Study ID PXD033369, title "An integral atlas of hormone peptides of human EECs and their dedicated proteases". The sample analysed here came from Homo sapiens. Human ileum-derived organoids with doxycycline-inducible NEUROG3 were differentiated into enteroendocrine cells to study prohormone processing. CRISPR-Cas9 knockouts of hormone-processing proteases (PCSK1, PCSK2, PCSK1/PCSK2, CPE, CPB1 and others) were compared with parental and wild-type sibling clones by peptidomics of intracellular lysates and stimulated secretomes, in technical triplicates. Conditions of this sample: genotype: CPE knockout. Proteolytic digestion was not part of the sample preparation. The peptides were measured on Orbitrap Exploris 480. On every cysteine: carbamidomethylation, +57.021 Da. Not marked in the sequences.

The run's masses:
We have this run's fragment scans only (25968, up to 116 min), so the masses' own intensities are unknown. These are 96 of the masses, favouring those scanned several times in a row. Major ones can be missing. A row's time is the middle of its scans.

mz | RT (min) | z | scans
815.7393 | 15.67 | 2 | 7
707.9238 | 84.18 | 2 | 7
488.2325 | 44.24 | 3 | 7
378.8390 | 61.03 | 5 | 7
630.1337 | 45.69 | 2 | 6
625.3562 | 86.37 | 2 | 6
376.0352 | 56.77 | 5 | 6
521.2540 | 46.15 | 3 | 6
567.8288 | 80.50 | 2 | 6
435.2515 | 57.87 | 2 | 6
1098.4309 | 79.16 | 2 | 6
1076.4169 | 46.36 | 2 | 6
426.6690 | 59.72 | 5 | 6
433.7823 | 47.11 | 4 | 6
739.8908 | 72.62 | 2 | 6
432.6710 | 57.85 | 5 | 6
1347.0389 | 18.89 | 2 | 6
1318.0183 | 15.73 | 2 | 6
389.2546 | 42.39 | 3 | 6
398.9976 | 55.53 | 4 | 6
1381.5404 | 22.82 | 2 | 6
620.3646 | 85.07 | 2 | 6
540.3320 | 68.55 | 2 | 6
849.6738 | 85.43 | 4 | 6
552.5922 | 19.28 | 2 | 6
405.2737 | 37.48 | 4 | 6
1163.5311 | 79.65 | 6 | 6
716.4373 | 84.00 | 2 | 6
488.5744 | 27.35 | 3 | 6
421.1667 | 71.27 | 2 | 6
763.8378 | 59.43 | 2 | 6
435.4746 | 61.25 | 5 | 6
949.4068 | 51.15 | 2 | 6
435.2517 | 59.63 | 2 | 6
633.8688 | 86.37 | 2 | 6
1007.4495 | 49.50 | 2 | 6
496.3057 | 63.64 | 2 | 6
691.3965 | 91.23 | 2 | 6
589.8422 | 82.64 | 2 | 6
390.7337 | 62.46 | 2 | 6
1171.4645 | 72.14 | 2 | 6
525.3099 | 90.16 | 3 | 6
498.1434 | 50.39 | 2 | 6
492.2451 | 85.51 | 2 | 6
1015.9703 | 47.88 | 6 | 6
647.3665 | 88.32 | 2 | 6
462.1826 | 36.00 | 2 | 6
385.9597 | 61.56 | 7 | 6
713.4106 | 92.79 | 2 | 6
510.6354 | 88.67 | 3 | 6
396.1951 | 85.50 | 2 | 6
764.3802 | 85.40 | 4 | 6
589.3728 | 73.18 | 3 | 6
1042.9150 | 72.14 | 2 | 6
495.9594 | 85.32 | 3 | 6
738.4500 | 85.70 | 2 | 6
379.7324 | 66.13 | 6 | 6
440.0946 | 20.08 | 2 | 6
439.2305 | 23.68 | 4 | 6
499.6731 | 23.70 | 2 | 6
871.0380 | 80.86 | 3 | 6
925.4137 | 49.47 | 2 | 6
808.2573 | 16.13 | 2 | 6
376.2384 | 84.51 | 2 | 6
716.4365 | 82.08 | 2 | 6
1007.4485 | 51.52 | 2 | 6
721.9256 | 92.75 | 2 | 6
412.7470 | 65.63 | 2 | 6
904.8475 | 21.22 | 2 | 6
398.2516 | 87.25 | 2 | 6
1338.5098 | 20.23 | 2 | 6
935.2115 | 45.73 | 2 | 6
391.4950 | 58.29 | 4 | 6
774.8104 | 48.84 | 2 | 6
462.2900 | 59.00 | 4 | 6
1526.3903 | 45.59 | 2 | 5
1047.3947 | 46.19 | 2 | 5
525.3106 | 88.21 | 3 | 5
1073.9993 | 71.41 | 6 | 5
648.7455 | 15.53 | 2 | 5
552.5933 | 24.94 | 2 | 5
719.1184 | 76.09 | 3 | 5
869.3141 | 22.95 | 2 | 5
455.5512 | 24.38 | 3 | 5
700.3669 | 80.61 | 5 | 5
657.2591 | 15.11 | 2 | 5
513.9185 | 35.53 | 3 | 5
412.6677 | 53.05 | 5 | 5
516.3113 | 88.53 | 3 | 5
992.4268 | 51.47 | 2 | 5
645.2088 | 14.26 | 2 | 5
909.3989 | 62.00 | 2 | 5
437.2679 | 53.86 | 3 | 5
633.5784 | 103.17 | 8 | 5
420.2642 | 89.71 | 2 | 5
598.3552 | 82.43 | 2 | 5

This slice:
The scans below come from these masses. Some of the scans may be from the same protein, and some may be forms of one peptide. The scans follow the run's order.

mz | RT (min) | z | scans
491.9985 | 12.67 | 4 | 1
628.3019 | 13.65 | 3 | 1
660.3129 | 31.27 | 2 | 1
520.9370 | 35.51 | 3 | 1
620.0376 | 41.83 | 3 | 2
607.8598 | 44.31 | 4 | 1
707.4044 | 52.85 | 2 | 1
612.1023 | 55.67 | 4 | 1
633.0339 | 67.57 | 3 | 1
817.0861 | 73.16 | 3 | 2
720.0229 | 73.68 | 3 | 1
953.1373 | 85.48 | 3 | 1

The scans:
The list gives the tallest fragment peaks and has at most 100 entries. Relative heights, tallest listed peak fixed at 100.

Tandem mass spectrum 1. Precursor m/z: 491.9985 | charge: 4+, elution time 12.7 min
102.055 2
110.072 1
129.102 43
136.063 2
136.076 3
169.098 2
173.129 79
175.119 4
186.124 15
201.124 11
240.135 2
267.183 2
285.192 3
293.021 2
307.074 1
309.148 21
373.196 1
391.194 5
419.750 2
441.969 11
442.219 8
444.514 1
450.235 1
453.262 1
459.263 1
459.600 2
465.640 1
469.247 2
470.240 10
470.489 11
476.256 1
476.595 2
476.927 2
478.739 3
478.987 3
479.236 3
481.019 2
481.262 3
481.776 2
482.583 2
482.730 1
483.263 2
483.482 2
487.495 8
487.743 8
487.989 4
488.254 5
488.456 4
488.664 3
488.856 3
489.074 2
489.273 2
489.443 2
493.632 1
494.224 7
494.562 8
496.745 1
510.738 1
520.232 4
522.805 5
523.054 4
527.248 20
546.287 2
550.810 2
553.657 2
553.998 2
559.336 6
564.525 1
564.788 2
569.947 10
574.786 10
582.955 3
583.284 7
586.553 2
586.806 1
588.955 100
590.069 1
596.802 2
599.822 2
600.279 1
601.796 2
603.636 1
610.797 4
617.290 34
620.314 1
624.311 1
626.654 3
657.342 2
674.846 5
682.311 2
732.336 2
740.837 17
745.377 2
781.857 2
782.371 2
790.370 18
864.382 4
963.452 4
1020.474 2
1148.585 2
Assignment: SLGKVGTRCCTKPESER
Confidence in the match: firm, 99%
Ions assigned: Imm-E = 102.055, a2 = 173.129, y1 = 175.119, int GK = 186.124, b2 = 201.124, b3-H2O = 240.135, int GKV = 285.192, y5++ = 309.148, y6++ = 373.196, y3 = 391.194, y15++++ = 441.969, y15++++ iso1 = 442.219, b12+++ = 450.235, y16++++ = 470.240, y16++++ iso1 = 470.489, b13+++ = 482.583, p-H2O++++ = 487.495, p-NH3++++ = 487.743, p-NH3++++ iso1 = 487.989, y12+++ = 494.224, y12+++ iso1 = 494.562, y4 = 520.232, y13+++ = 527.248, y14+++ = 569.947, y15+++ = 588.955, b11-H2O++ = 601.796, b11++ = 610.797, y5 = 617.290, y16+++ = 626.654, b12++ = 674.846, y12++ = 740.837, y6 = 745.377, y13-NH3++ = 781.857, y13++ = 790.370

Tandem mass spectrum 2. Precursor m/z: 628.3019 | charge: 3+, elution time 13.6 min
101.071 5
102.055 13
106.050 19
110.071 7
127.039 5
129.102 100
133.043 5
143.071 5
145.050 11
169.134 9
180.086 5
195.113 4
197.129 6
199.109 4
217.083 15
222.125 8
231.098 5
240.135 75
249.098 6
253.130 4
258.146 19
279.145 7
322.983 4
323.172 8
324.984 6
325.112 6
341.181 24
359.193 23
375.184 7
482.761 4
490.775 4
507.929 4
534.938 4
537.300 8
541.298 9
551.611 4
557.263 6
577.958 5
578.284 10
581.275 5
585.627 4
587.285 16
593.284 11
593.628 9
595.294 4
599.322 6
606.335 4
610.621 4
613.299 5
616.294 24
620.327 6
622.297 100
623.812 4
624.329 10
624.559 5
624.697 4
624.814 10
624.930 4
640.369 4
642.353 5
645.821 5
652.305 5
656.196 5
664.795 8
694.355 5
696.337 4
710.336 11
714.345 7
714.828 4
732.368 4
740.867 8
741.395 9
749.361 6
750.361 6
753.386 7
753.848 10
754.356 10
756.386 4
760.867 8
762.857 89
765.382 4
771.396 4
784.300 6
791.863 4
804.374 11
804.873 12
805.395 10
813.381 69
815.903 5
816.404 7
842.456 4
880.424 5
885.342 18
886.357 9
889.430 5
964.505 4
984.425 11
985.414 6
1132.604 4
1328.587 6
Assignment: EKTPVSEKVTKCCTES
Confidence in the match: firm, 99%
Ions assigned: a1 = 102.055, y1 = 106.050, Imm-C(cam) = 133.043, int PV-CO = 169.134, int PV = 197.129, int TP = 199.109, y2-H2O = 217.083, int TE = 231.098, b2-H2O = 240.135, b2 = 258.146, b3-H2O = 341.181, b3 = 359.193, b9-H2O++ = 490.775, b5-H2O = 537.300, b10-H2O++ = 541.298, p-H2O+++ = 622.297, int PVSEKV = 640.369, b6 = 642.353, y5 = 656.196, y11++ = 664.795, b7-H2O = 753.386, y13-H2O++ = 753.848, b7-NH3 = 754.356, y13++ = 762.857, b13-H2O++ = 765.382, b7 = 771.396, y6 = 784.300, y14-H2O++ = 804.374, y14-NH3++ = 804.873, y14++ = 813.381, b14-H2O++ = 815.903, b14-H2O++ iso1 = 816.404, b15-H2O++ = 880.424, y7 = 885.342, b15++ = 889.430, y8 = 984.425, y11 = 1328.587

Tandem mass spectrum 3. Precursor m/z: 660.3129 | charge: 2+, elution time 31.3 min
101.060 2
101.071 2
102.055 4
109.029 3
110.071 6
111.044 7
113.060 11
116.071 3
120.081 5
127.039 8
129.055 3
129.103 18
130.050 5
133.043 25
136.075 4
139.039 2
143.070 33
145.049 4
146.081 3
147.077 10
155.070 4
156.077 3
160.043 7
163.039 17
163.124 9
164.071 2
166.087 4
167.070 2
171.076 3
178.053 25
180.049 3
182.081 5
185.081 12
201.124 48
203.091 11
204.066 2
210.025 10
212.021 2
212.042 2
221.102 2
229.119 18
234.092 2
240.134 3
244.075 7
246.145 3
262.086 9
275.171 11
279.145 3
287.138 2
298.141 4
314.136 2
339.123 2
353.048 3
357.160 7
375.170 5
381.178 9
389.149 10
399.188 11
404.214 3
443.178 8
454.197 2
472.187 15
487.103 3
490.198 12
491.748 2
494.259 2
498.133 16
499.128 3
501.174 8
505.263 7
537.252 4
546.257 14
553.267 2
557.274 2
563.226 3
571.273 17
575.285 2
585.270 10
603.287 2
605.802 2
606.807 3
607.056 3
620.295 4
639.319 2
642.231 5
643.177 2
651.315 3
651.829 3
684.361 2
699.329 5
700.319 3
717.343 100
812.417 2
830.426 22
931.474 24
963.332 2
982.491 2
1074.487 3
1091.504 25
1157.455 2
Assignment: DICTLPDTEKQ
Confidence in the match: firm, 99%
Ions assigned: Imm-Q = 101.071, Imm-E = 102.055, y1-NH3 = 130.050, Imm-C(cam) = 133.043, y1 = 147.077, a2 = 201.124, b2 = 229.119, int CT-CO = 234.092, int CT-H2O = 244.075, int CT = 262.086, y2 = 275.171, int PDT = 314.136, int ICT-H2O = 357.160, int ICT = 375.170, b3 = 389.149, y3 = 404.214, int PDTE = 443.178, b4-H2O = 472.187, b4 = 490.198, y4 = 505.263, y9-H2O++ = 537.252, y9++ = 546.257, int PDTEK = 571.273, a5 = 575.285, b5-H2O = 585.270, b5 = 603.287, y5 = 620.295, y6-H2O = 699.329, y6-NH3 = 700.319, y6 = 717.343, y7-H2O = 812.417, y7 = 830.426, y8 = 931.474, y9-NH3 = 1074.487, y9 = 1091.504

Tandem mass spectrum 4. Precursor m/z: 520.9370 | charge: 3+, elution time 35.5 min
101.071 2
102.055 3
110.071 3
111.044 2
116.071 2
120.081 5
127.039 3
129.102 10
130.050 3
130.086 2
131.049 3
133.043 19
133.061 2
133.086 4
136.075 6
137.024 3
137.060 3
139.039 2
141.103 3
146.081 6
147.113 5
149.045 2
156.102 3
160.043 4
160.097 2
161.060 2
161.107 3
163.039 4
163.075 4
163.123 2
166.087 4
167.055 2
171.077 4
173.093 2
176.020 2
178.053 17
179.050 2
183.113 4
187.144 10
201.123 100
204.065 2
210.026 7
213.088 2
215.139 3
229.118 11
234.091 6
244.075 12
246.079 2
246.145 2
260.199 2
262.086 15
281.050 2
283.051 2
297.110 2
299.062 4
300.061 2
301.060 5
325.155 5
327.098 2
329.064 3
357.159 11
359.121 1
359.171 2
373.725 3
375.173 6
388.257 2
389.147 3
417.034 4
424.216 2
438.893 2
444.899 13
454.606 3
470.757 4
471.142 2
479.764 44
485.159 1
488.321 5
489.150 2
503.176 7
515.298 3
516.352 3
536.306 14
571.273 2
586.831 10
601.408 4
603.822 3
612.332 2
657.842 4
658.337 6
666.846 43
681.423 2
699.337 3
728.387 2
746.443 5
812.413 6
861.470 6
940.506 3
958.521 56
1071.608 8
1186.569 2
Compared with scan 3, the neutral mass is about 241.18 Da heavier. The peaks in common include that scan's b2 and b3. Shifted by that mass: that scan's y1 to 388.257 (y3 here), y2 to 516.352 (y4 here), y4 to 746.443 (y6 here), y5 to 861.470 (y7 here), y6 to 958.521 (y8 here).
Assignment: DICTLPDTEKQIK
Confidence in the match: firm, 99%
Ions assigned: Imm-Q = 101.071, Imm-E = 102.055, y1-H2O = 129.102, y1-NH3 = 130.086, Imm-C(cam) = 133.043, y1 = 147.113, int TL-CO = 187.144, a2 = 201.123, int PD = 213.088, int TL = 215.139, b2 = 229.118, int CT-CO = 234.091, int CT-H2O = 244.075, y2 = 260.199, int CT = 262.086, int ICT-H2O = 357.159, y6++ = 373.725, int ICT = 375.173, y3 = 388.257, b3 = 389.147, y11+++ = 444.899, y8-H2O++ = 470.757, y8++ = 479.764, y4 = 516.352, y9++ = 536.306, int PDTEK = 571.273, y10++ = 586.831, y11-H2O++ = 657.842, y11-NH3++ = 658.337, y11++ = 666.846, b12-NH3++ = 699.337, y6 = 746.443, y7 = 861.470, y8-H2O = 940.506, y8 = 958.521, y9 = 1071.608

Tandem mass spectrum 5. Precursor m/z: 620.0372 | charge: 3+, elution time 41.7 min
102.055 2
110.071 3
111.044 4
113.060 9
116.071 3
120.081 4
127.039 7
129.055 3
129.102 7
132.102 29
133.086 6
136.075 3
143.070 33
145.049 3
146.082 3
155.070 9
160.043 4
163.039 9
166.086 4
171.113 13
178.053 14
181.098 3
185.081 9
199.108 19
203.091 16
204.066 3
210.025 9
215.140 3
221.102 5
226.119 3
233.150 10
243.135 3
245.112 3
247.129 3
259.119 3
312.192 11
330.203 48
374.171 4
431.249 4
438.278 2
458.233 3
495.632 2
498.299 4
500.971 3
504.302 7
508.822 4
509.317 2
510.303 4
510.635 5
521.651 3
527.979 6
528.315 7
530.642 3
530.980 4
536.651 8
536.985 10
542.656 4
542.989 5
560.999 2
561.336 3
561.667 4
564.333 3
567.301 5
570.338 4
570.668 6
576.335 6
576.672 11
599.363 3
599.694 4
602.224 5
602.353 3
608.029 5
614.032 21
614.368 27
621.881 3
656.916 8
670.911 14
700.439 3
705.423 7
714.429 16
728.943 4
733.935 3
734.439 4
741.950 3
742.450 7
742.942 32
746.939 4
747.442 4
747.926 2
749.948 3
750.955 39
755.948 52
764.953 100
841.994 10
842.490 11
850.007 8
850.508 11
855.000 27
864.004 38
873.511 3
Assignment: IVRYTRKVPQVSTPTL
Confidence in the match: good, 90%
Ions assigned: y1 = 132.102, Imm-Y = 136.075, int TP-CO = 171.113, int TP-H2O = 181.098, int TP = 199.108, y2-H2O = 215.140, int PQ = 226.119, y2 = 233.150, y3-H2O = 312.192, y3 = 330.203, y4 = 431.249, b8++ = 508.822, p-H2O+++ = 614.032, p-H2O+++ iso1 = 614.368, b11++ = 670.911, b12-H2O++ = 705.423, b12++ = 714.429, b13-H2O++ = 755.948, b13++ = 764.953, b15-H2O++ = 855.000, b15++ = 864.004

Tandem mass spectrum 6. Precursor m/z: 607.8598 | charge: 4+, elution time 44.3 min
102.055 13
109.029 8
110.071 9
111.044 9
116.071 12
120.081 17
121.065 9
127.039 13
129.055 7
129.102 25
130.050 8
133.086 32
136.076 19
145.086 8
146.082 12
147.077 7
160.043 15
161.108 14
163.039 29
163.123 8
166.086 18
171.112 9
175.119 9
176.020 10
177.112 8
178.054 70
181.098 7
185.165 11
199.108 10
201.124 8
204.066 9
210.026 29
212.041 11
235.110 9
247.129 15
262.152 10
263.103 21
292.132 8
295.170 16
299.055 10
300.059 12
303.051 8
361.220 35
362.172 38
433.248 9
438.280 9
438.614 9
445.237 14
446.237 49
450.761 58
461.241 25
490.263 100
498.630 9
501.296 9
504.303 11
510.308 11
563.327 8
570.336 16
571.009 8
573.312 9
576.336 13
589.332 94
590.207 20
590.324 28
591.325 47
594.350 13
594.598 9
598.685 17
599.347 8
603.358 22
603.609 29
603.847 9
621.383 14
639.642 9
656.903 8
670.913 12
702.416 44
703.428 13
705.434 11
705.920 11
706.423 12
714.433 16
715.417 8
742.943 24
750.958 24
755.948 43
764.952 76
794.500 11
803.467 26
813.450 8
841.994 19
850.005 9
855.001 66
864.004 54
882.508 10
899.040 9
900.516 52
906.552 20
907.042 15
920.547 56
Against scan 5, this peptide measures about 570.32 Da heavier. Shared peaks include that scan's b11++, b12++, b13++ and b15++. Moved by the same mass: scan 5's y1 to 702.416 (y6 here), y2 to 803.467 (y7 here), y3 to 900.516 (y8 here).
Assignment: IVRYTRKVPQVSTPTLVEVSR
Confidence in the match: firm, 99%
Ions assigned: Imm-E = 102.055, Imm-Y = 136.076, int TP-CO = 171.112, y1 = 175.119, int TP-H2O = 181.098, a2 = 185.165, int TP = 199.108, y2 = 262.152, y5++ = 295.170, y3 = 361.220, y8++ = 450.761, y4 = 490.263, b13+++ = 510.308, b15+++ = 576.336, y5 = 589.332, y16+++ = 599.347, p-H2O++++ = 603.358, p-H2O++++ iso1 = 603.609, b10++ = 621.383, b11++ = 670.913, y6 = 702.416, b12-NH3++ = 705.920, b12-NH3++ iso1 = 706.423, b12++ = 714.433, b13-H2O++ = 755.948, b13++ = 764.952, y7 = 803.467, b15-H2O++ = 855.001, b15++ = 864.004, y8-H2O = 882.508, y8 = 900.516, b16++ = 920.547

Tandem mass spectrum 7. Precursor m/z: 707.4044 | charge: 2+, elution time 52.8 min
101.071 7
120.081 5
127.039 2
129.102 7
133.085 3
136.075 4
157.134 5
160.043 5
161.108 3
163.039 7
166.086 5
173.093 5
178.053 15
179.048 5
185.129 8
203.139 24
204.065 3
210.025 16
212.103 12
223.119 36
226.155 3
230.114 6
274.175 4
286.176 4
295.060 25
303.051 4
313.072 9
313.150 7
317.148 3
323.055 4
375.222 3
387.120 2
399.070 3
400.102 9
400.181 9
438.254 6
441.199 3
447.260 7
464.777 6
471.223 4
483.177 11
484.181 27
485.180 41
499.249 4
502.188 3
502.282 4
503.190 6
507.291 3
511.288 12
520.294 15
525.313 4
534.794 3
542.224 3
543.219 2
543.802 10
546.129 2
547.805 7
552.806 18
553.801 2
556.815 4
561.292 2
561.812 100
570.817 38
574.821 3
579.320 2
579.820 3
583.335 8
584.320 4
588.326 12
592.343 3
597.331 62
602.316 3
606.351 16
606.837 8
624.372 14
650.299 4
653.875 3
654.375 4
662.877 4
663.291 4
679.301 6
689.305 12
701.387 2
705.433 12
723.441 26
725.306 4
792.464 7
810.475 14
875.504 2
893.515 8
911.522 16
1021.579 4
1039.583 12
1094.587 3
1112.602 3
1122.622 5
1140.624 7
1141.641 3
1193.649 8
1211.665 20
Assignment: EGPKLVVSTQTALA
Confidence in the match: firm, 99%
Ions assigned: Imm-Q = 101.071, int TA = 173.093, y2-H2O = 185.129, y2 = 203.139, int TQ-H2O = 212.103, int PK = 226.155, int TQ = 230.114, y3 = 274.175, int VVS = 286.176, int STQ = 317.148, y4 = 375.222, b9-H2O++ = 447.260, b5-H2O = 507.291, b10-H2O++ = 511.288, b10++ = 520.294, b11-H2O++ = 561.812, b11++ = 570.817, b12-H2O++ = 597.331, b6 = 624.372, b13-H2O++ = 653.875, b13-H2O++ iso1 = 654.375, b13++ = 662.877, b7-H2O = 705.433, b7 = 723.441, b8-H2O = 792.464, b8 = 810.475, b9-H2O = 893.515, b9 = 911.522, b10-H2O = 1021.579, b10 = 1039.583, b11-H2O = 1122.622, b11 = 1140.624, b12-H2O = 1193.649, b12 = 1211.665

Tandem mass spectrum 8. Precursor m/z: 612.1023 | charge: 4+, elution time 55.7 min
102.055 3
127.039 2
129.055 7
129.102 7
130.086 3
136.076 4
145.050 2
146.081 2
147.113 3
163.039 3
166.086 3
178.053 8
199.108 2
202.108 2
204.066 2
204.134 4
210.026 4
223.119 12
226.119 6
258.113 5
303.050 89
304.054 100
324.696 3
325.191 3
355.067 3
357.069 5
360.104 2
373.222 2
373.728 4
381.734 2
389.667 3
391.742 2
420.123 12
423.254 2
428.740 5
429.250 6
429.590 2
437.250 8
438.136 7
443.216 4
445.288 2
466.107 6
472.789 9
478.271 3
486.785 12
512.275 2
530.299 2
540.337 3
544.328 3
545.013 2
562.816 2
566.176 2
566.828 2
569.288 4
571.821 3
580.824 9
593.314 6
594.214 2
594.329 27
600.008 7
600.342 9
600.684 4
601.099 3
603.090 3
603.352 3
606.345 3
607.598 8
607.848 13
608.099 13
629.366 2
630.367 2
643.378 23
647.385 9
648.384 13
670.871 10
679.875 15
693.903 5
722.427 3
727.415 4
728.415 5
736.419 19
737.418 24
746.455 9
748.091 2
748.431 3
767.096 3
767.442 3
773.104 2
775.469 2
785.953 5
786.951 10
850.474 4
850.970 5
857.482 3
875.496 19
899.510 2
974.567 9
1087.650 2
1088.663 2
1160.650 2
Assignment: YTRKVPQVSTPTLVEVSRSLGK
Confidence in the match: firm, 99%
Ions assigned: Imm-E = 102.055, y1-H2O = 129.102, y1-NH3 = 130.086, Imm-Y = 136.076, y1 = 147.113, int TP = 199.108, b3-H2O++ = 202.108, y2 = 204.134, int PQ = 226.119, b5++ = 324.696, b6++ = 373.222, y7++ = 373.728, b7-NH3++ = 428.740, y12+++ = 429.250, b7++ = 437.250, b8-NH3++ = 478.271, b8++ = 486.785, b9++ = 530.299, y10++ = 544.328, b10-H2O++ = 571.821, b10++ = 580.824, y17+++ = 600.008, b16+++ = 600.342, p-H2O++++ = 607.598, p-NH3++++ = 607.848, p-NH3++++ iso1 = 608.099, b5-H2O = 630.367, y12++ = 643.378, y6 = 647.385, b5 = 648.384, b12-H2O++ = 670.871, b12++ = 679.875, y13++ = 693.903, b6-NH3 = 728.415, b13++ = 736.419, y14++ = 737.418, y7 = 746.455, b20+++ = 748.091, b20+++ iso1 = 748.431, b21+++ = 767.096, b14++ = 785.953, y15++ = 786.951, b15++ = 850.474, b15++ iso1 = 850.970, y8-H2O = 857.482, y8 = 875.496, y17++ = 899.510, y9 = 974.567, y10 = 1087.650, b10 = 1160.650

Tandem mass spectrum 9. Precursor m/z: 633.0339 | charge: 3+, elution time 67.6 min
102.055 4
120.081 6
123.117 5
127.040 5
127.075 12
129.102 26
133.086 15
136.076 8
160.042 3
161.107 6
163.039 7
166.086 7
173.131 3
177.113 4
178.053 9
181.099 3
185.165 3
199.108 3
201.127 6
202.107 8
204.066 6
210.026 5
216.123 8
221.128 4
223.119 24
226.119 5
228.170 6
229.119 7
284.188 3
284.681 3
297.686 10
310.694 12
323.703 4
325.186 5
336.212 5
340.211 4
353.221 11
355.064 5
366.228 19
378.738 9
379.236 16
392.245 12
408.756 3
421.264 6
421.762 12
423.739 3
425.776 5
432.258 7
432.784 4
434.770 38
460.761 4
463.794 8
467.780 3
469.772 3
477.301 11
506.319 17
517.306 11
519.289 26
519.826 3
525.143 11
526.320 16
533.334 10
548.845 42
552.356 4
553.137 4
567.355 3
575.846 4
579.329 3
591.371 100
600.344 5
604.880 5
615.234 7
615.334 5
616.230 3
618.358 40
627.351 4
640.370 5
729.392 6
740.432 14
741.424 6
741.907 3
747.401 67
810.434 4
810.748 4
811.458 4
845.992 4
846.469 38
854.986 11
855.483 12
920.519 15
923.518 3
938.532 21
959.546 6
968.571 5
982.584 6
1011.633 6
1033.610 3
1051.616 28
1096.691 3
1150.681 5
Assignment: KVPQVSTPTLVEVSRSLG
Confidence in the match: firm, 99%
Ions assigned: Imm-E = 102.055, b2 = 228.170, int VPQ = 325.186, y8++ = 423.739, y4 = 432.258, b9-H2O++ = 460.761, b9++ = 469.772, b10-H2O++ = 517.306, y5 = 519.289, b5 = 552.356, b11++ = 575.846, y11++ = 579.329, y6-H2O = 600.344, y6 = 618.358, p-NH3+++ = 627.351, b12++ = 640.370, y7-H2O = 729.392, b7 = 740.432, y7 = 747.401, b15++ = 811.458, y8 = 846.469, b16++ = 854.986, b16++ iso1 = 855.483, b9-H2O = 920.519, b9 = 938.532, y9 = 959.546, b10-H2O = 1033.610, b10 = 1051.616, b11 = 1150.681

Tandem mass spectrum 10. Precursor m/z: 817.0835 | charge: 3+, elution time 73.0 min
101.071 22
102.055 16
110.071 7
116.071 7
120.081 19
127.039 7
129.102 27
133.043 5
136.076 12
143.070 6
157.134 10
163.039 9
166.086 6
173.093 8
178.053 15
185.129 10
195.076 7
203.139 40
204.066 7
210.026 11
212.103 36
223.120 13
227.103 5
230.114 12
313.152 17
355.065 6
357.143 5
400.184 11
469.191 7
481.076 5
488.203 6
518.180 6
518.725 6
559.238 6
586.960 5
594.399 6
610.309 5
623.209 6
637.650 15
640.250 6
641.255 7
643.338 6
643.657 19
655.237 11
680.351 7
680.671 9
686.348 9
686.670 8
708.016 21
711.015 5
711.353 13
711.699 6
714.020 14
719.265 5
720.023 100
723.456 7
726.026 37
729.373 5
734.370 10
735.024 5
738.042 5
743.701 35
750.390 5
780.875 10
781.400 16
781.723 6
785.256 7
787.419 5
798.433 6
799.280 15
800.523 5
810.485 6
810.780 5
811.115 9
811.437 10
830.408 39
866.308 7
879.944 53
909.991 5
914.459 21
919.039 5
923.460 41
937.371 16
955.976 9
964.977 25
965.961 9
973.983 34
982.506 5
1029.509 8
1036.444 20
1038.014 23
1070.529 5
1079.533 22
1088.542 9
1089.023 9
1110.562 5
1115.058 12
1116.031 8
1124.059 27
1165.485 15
Compared with scan 7, the neutral mass is about 1035.43 Da heavier. Shared peaks include that scan's y2. Moved by the same mass, divided by the ion's charge: scan 7's b10++ to 1038.014 (b19++ here), b11++ to 1088.542 (b20++ here).
Assignment: DDKEACFAVEGPKLVVSTQTALA
Confidence in the match: firm, 99%
Ions assigned: Imm-Q = 101.071, Imm-E = 102.055, Imm-F = 120.081, Imm-C(cam) = 133.043, y2-H2O = 185.129, y2 = 203.139, b8++ = 469.191, b4 = 488.203, b9++ = 518.725, b5 = 559.238, b6 = 719.265, b14++ = 780.875, b15++ = 830.408, b16++ = 879.944, b17-H2O++ = 914.459, b17++ = 923.460, b8 = 937.371, b18-H2O++ = 964.977, b18++ = 973.983, b9 = 1036.444, b19++ = 1038.014, b20-H2O++ = 1079.533, b20++ = 1088.542, b21-H2O++ = 1115.058, b21++ = 1124.059, b10 = 1165.485

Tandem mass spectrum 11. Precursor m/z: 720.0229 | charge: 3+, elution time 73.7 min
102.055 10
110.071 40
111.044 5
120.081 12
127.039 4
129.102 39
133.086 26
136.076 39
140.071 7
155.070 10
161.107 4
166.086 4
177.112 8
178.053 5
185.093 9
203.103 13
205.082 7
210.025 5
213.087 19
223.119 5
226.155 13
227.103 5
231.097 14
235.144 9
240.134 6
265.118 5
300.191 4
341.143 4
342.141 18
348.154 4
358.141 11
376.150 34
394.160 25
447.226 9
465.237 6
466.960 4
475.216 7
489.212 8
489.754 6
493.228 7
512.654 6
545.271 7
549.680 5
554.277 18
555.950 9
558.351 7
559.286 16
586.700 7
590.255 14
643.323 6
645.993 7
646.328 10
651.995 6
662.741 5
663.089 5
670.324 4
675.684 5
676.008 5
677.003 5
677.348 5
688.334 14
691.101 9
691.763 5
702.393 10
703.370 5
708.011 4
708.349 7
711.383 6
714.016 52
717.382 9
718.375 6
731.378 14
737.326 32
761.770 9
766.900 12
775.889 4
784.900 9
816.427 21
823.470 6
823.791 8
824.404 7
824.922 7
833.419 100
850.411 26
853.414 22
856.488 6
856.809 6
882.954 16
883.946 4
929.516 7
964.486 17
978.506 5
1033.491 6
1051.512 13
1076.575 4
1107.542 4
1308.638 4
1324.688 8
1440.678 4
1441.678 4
Assignment: ETYVPKAFDEKLFTFHAD
Confidence in the match: firm, 99%
Ions assigned: a1 = 102.055, Imm-H = 110.071, Imm-F = 120.081, Imm-Y = 136.076, a2 = 203.103, y2 = 205.082, b2-H2O = 213.087, int PK = 226.155, b2 = 231.097, int TY = 265.118, y3 = 342.141, b3-H2O = 376.150, b3 = 394.160, a4 = 465.237, b4-H2O = 475.216, y4 = 489.212, y8++ = 489.754, b4 = 493.228, y9-H2O++ = 545.271, y9++ = 554.277, int PKAFD = 559.286, y5 = 590.255, y16+++ = 643.323, y17+++ = 677.003, int PKAFDE = 688.334, p-H2O+++ = 714.016, b6 = 718.375, y6 = 737.326, b13-H2O++ = 775.889, b13++ = 784.900, y14-H2O++ = 824.404, y14++ = 833.419, y7 = 850.411, y15++ = 882.954, y16++ = 964.486, y8 = 978.506, b9-H2O = 1033.491, b9 = 1051.512, y9 = 1107.542, b11 = 1308.638, y12 = 1440.678, y12 iso1 = 1441.678

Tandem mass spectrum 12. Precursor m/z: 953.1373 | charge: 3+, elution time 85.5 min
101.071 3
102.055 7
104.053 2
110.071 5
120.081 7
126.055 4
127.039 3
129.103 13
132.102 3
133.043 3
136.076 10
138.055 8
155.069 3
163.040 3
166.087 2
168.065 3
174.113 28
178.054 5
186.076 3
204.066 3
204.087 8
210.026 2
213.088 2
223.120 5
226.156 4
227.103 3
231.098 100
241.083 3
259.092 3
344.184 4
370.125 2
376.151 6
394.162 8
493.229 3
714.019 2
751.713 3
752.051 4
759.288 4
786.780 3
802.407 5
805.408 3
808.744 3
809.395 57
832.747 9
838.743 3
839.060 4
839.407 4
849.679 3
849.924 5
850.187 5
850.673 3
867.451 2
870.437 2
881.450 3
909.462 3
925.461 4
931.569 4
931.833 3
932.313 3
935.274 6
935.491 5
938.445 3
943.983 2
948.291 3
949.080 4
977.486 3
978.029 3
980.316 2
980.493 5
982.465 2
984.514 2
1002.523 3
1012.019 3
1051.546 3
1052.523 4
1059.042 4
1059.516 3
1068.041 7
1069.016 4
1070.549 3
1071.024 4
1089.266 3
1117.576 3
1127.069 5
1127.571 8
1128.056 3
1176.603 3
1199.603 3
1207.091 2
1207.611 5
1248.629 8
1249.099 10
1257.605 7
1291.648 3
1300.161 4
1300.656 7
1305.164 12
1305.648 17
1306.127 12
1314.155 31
Relative to scan 11, the neutral mass is about 699.34 Da heavier. The peaks in common include scan 11's b2, b3 and b4. Shifted by that mass, divided by the ion's charge: that scan's y8++ to 839.407 (y14++ here).
Assignment: ETYVPKAFDEKLFTFHADICTLPD
Confidence in the match: good, 90%
Ions assigned: a1 = 102.055, Imm-H = 110.071, Imm-F = 120.081, Imm-C(cam) = 133.043, Imm-Y = 136.076, b2-H2O = 213.088, b2 = 231.098, y3 = 344.184, b3-H2O = 376.151, b3 = 394.162, b4 = 493.229, y14++ = 839.407, b16++ = 977.486, b19++ = 1127.069, b19++ iso1 = 1127.571, b20++ = 1207.091, b21-NH3++ = 1249.099, b21++ = 1257.605, b22-H2O++ = 1305.164, b22-NH3++ = 1305.648, b22++ = 1314.155

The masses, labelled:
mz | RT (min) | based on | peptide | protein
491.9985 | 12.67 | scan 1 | SLGKVGTRCCTKPESER | ALB of Bos taurus, a contaminant
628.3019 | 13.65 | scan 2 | EKTPVSEKVTKCCTES | ALB of Bos taurus, a contaminant
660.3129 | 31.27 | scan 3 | DICTLPDTEKQ | ALB of Bos taurus, a contaminant
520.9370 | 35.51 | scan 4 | DICTLPDTEKQIK | ALB of Bos taurus, a contaminant
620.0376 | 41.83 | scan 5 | IVRYTRKVPQVSTPTL | ALB of Bos taurus, a contaminant
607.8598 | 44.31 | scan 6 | IVRYTRKVPQVSTPTLVEVSR | ALB of Bos taurus, a contaminant
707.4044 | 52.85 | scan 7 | EGPKLVVSTQTALA | ALB of Bos taurus, a contaminant
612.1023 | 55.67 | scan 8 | YTRKVPQVSTPTLVEVSRSLGK | ALB of Bos taurus, a contaminant
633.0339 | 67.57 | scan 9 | KVPQVSTPTLVEVSRSLG | ALB of Bos taurus, a contaminant
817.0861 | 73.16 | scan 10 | DDKEACFAVEGPKLVVSTQTALA | ALB of Bos taurus, a contaminant
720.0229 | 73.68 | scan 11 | ETYVPKAFDEKLFTFHAD | ALB of Bos taurus, a contaminant
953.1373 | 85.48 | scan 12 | ETYVPKAFDEKLFTFHADICTLPD | ALB of Bos taurus, a contaminant

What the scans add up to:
- Scans 1, 2, 3, 4, 5, 6, 7, 8, 9, 10, 11 and 12: 12 peptides of Albumin (ALB, P02769, Bos taurus), a common contaminant. These scans cover residues 431-468, 488-503, 518-547 and 585-607 of its 607 residues.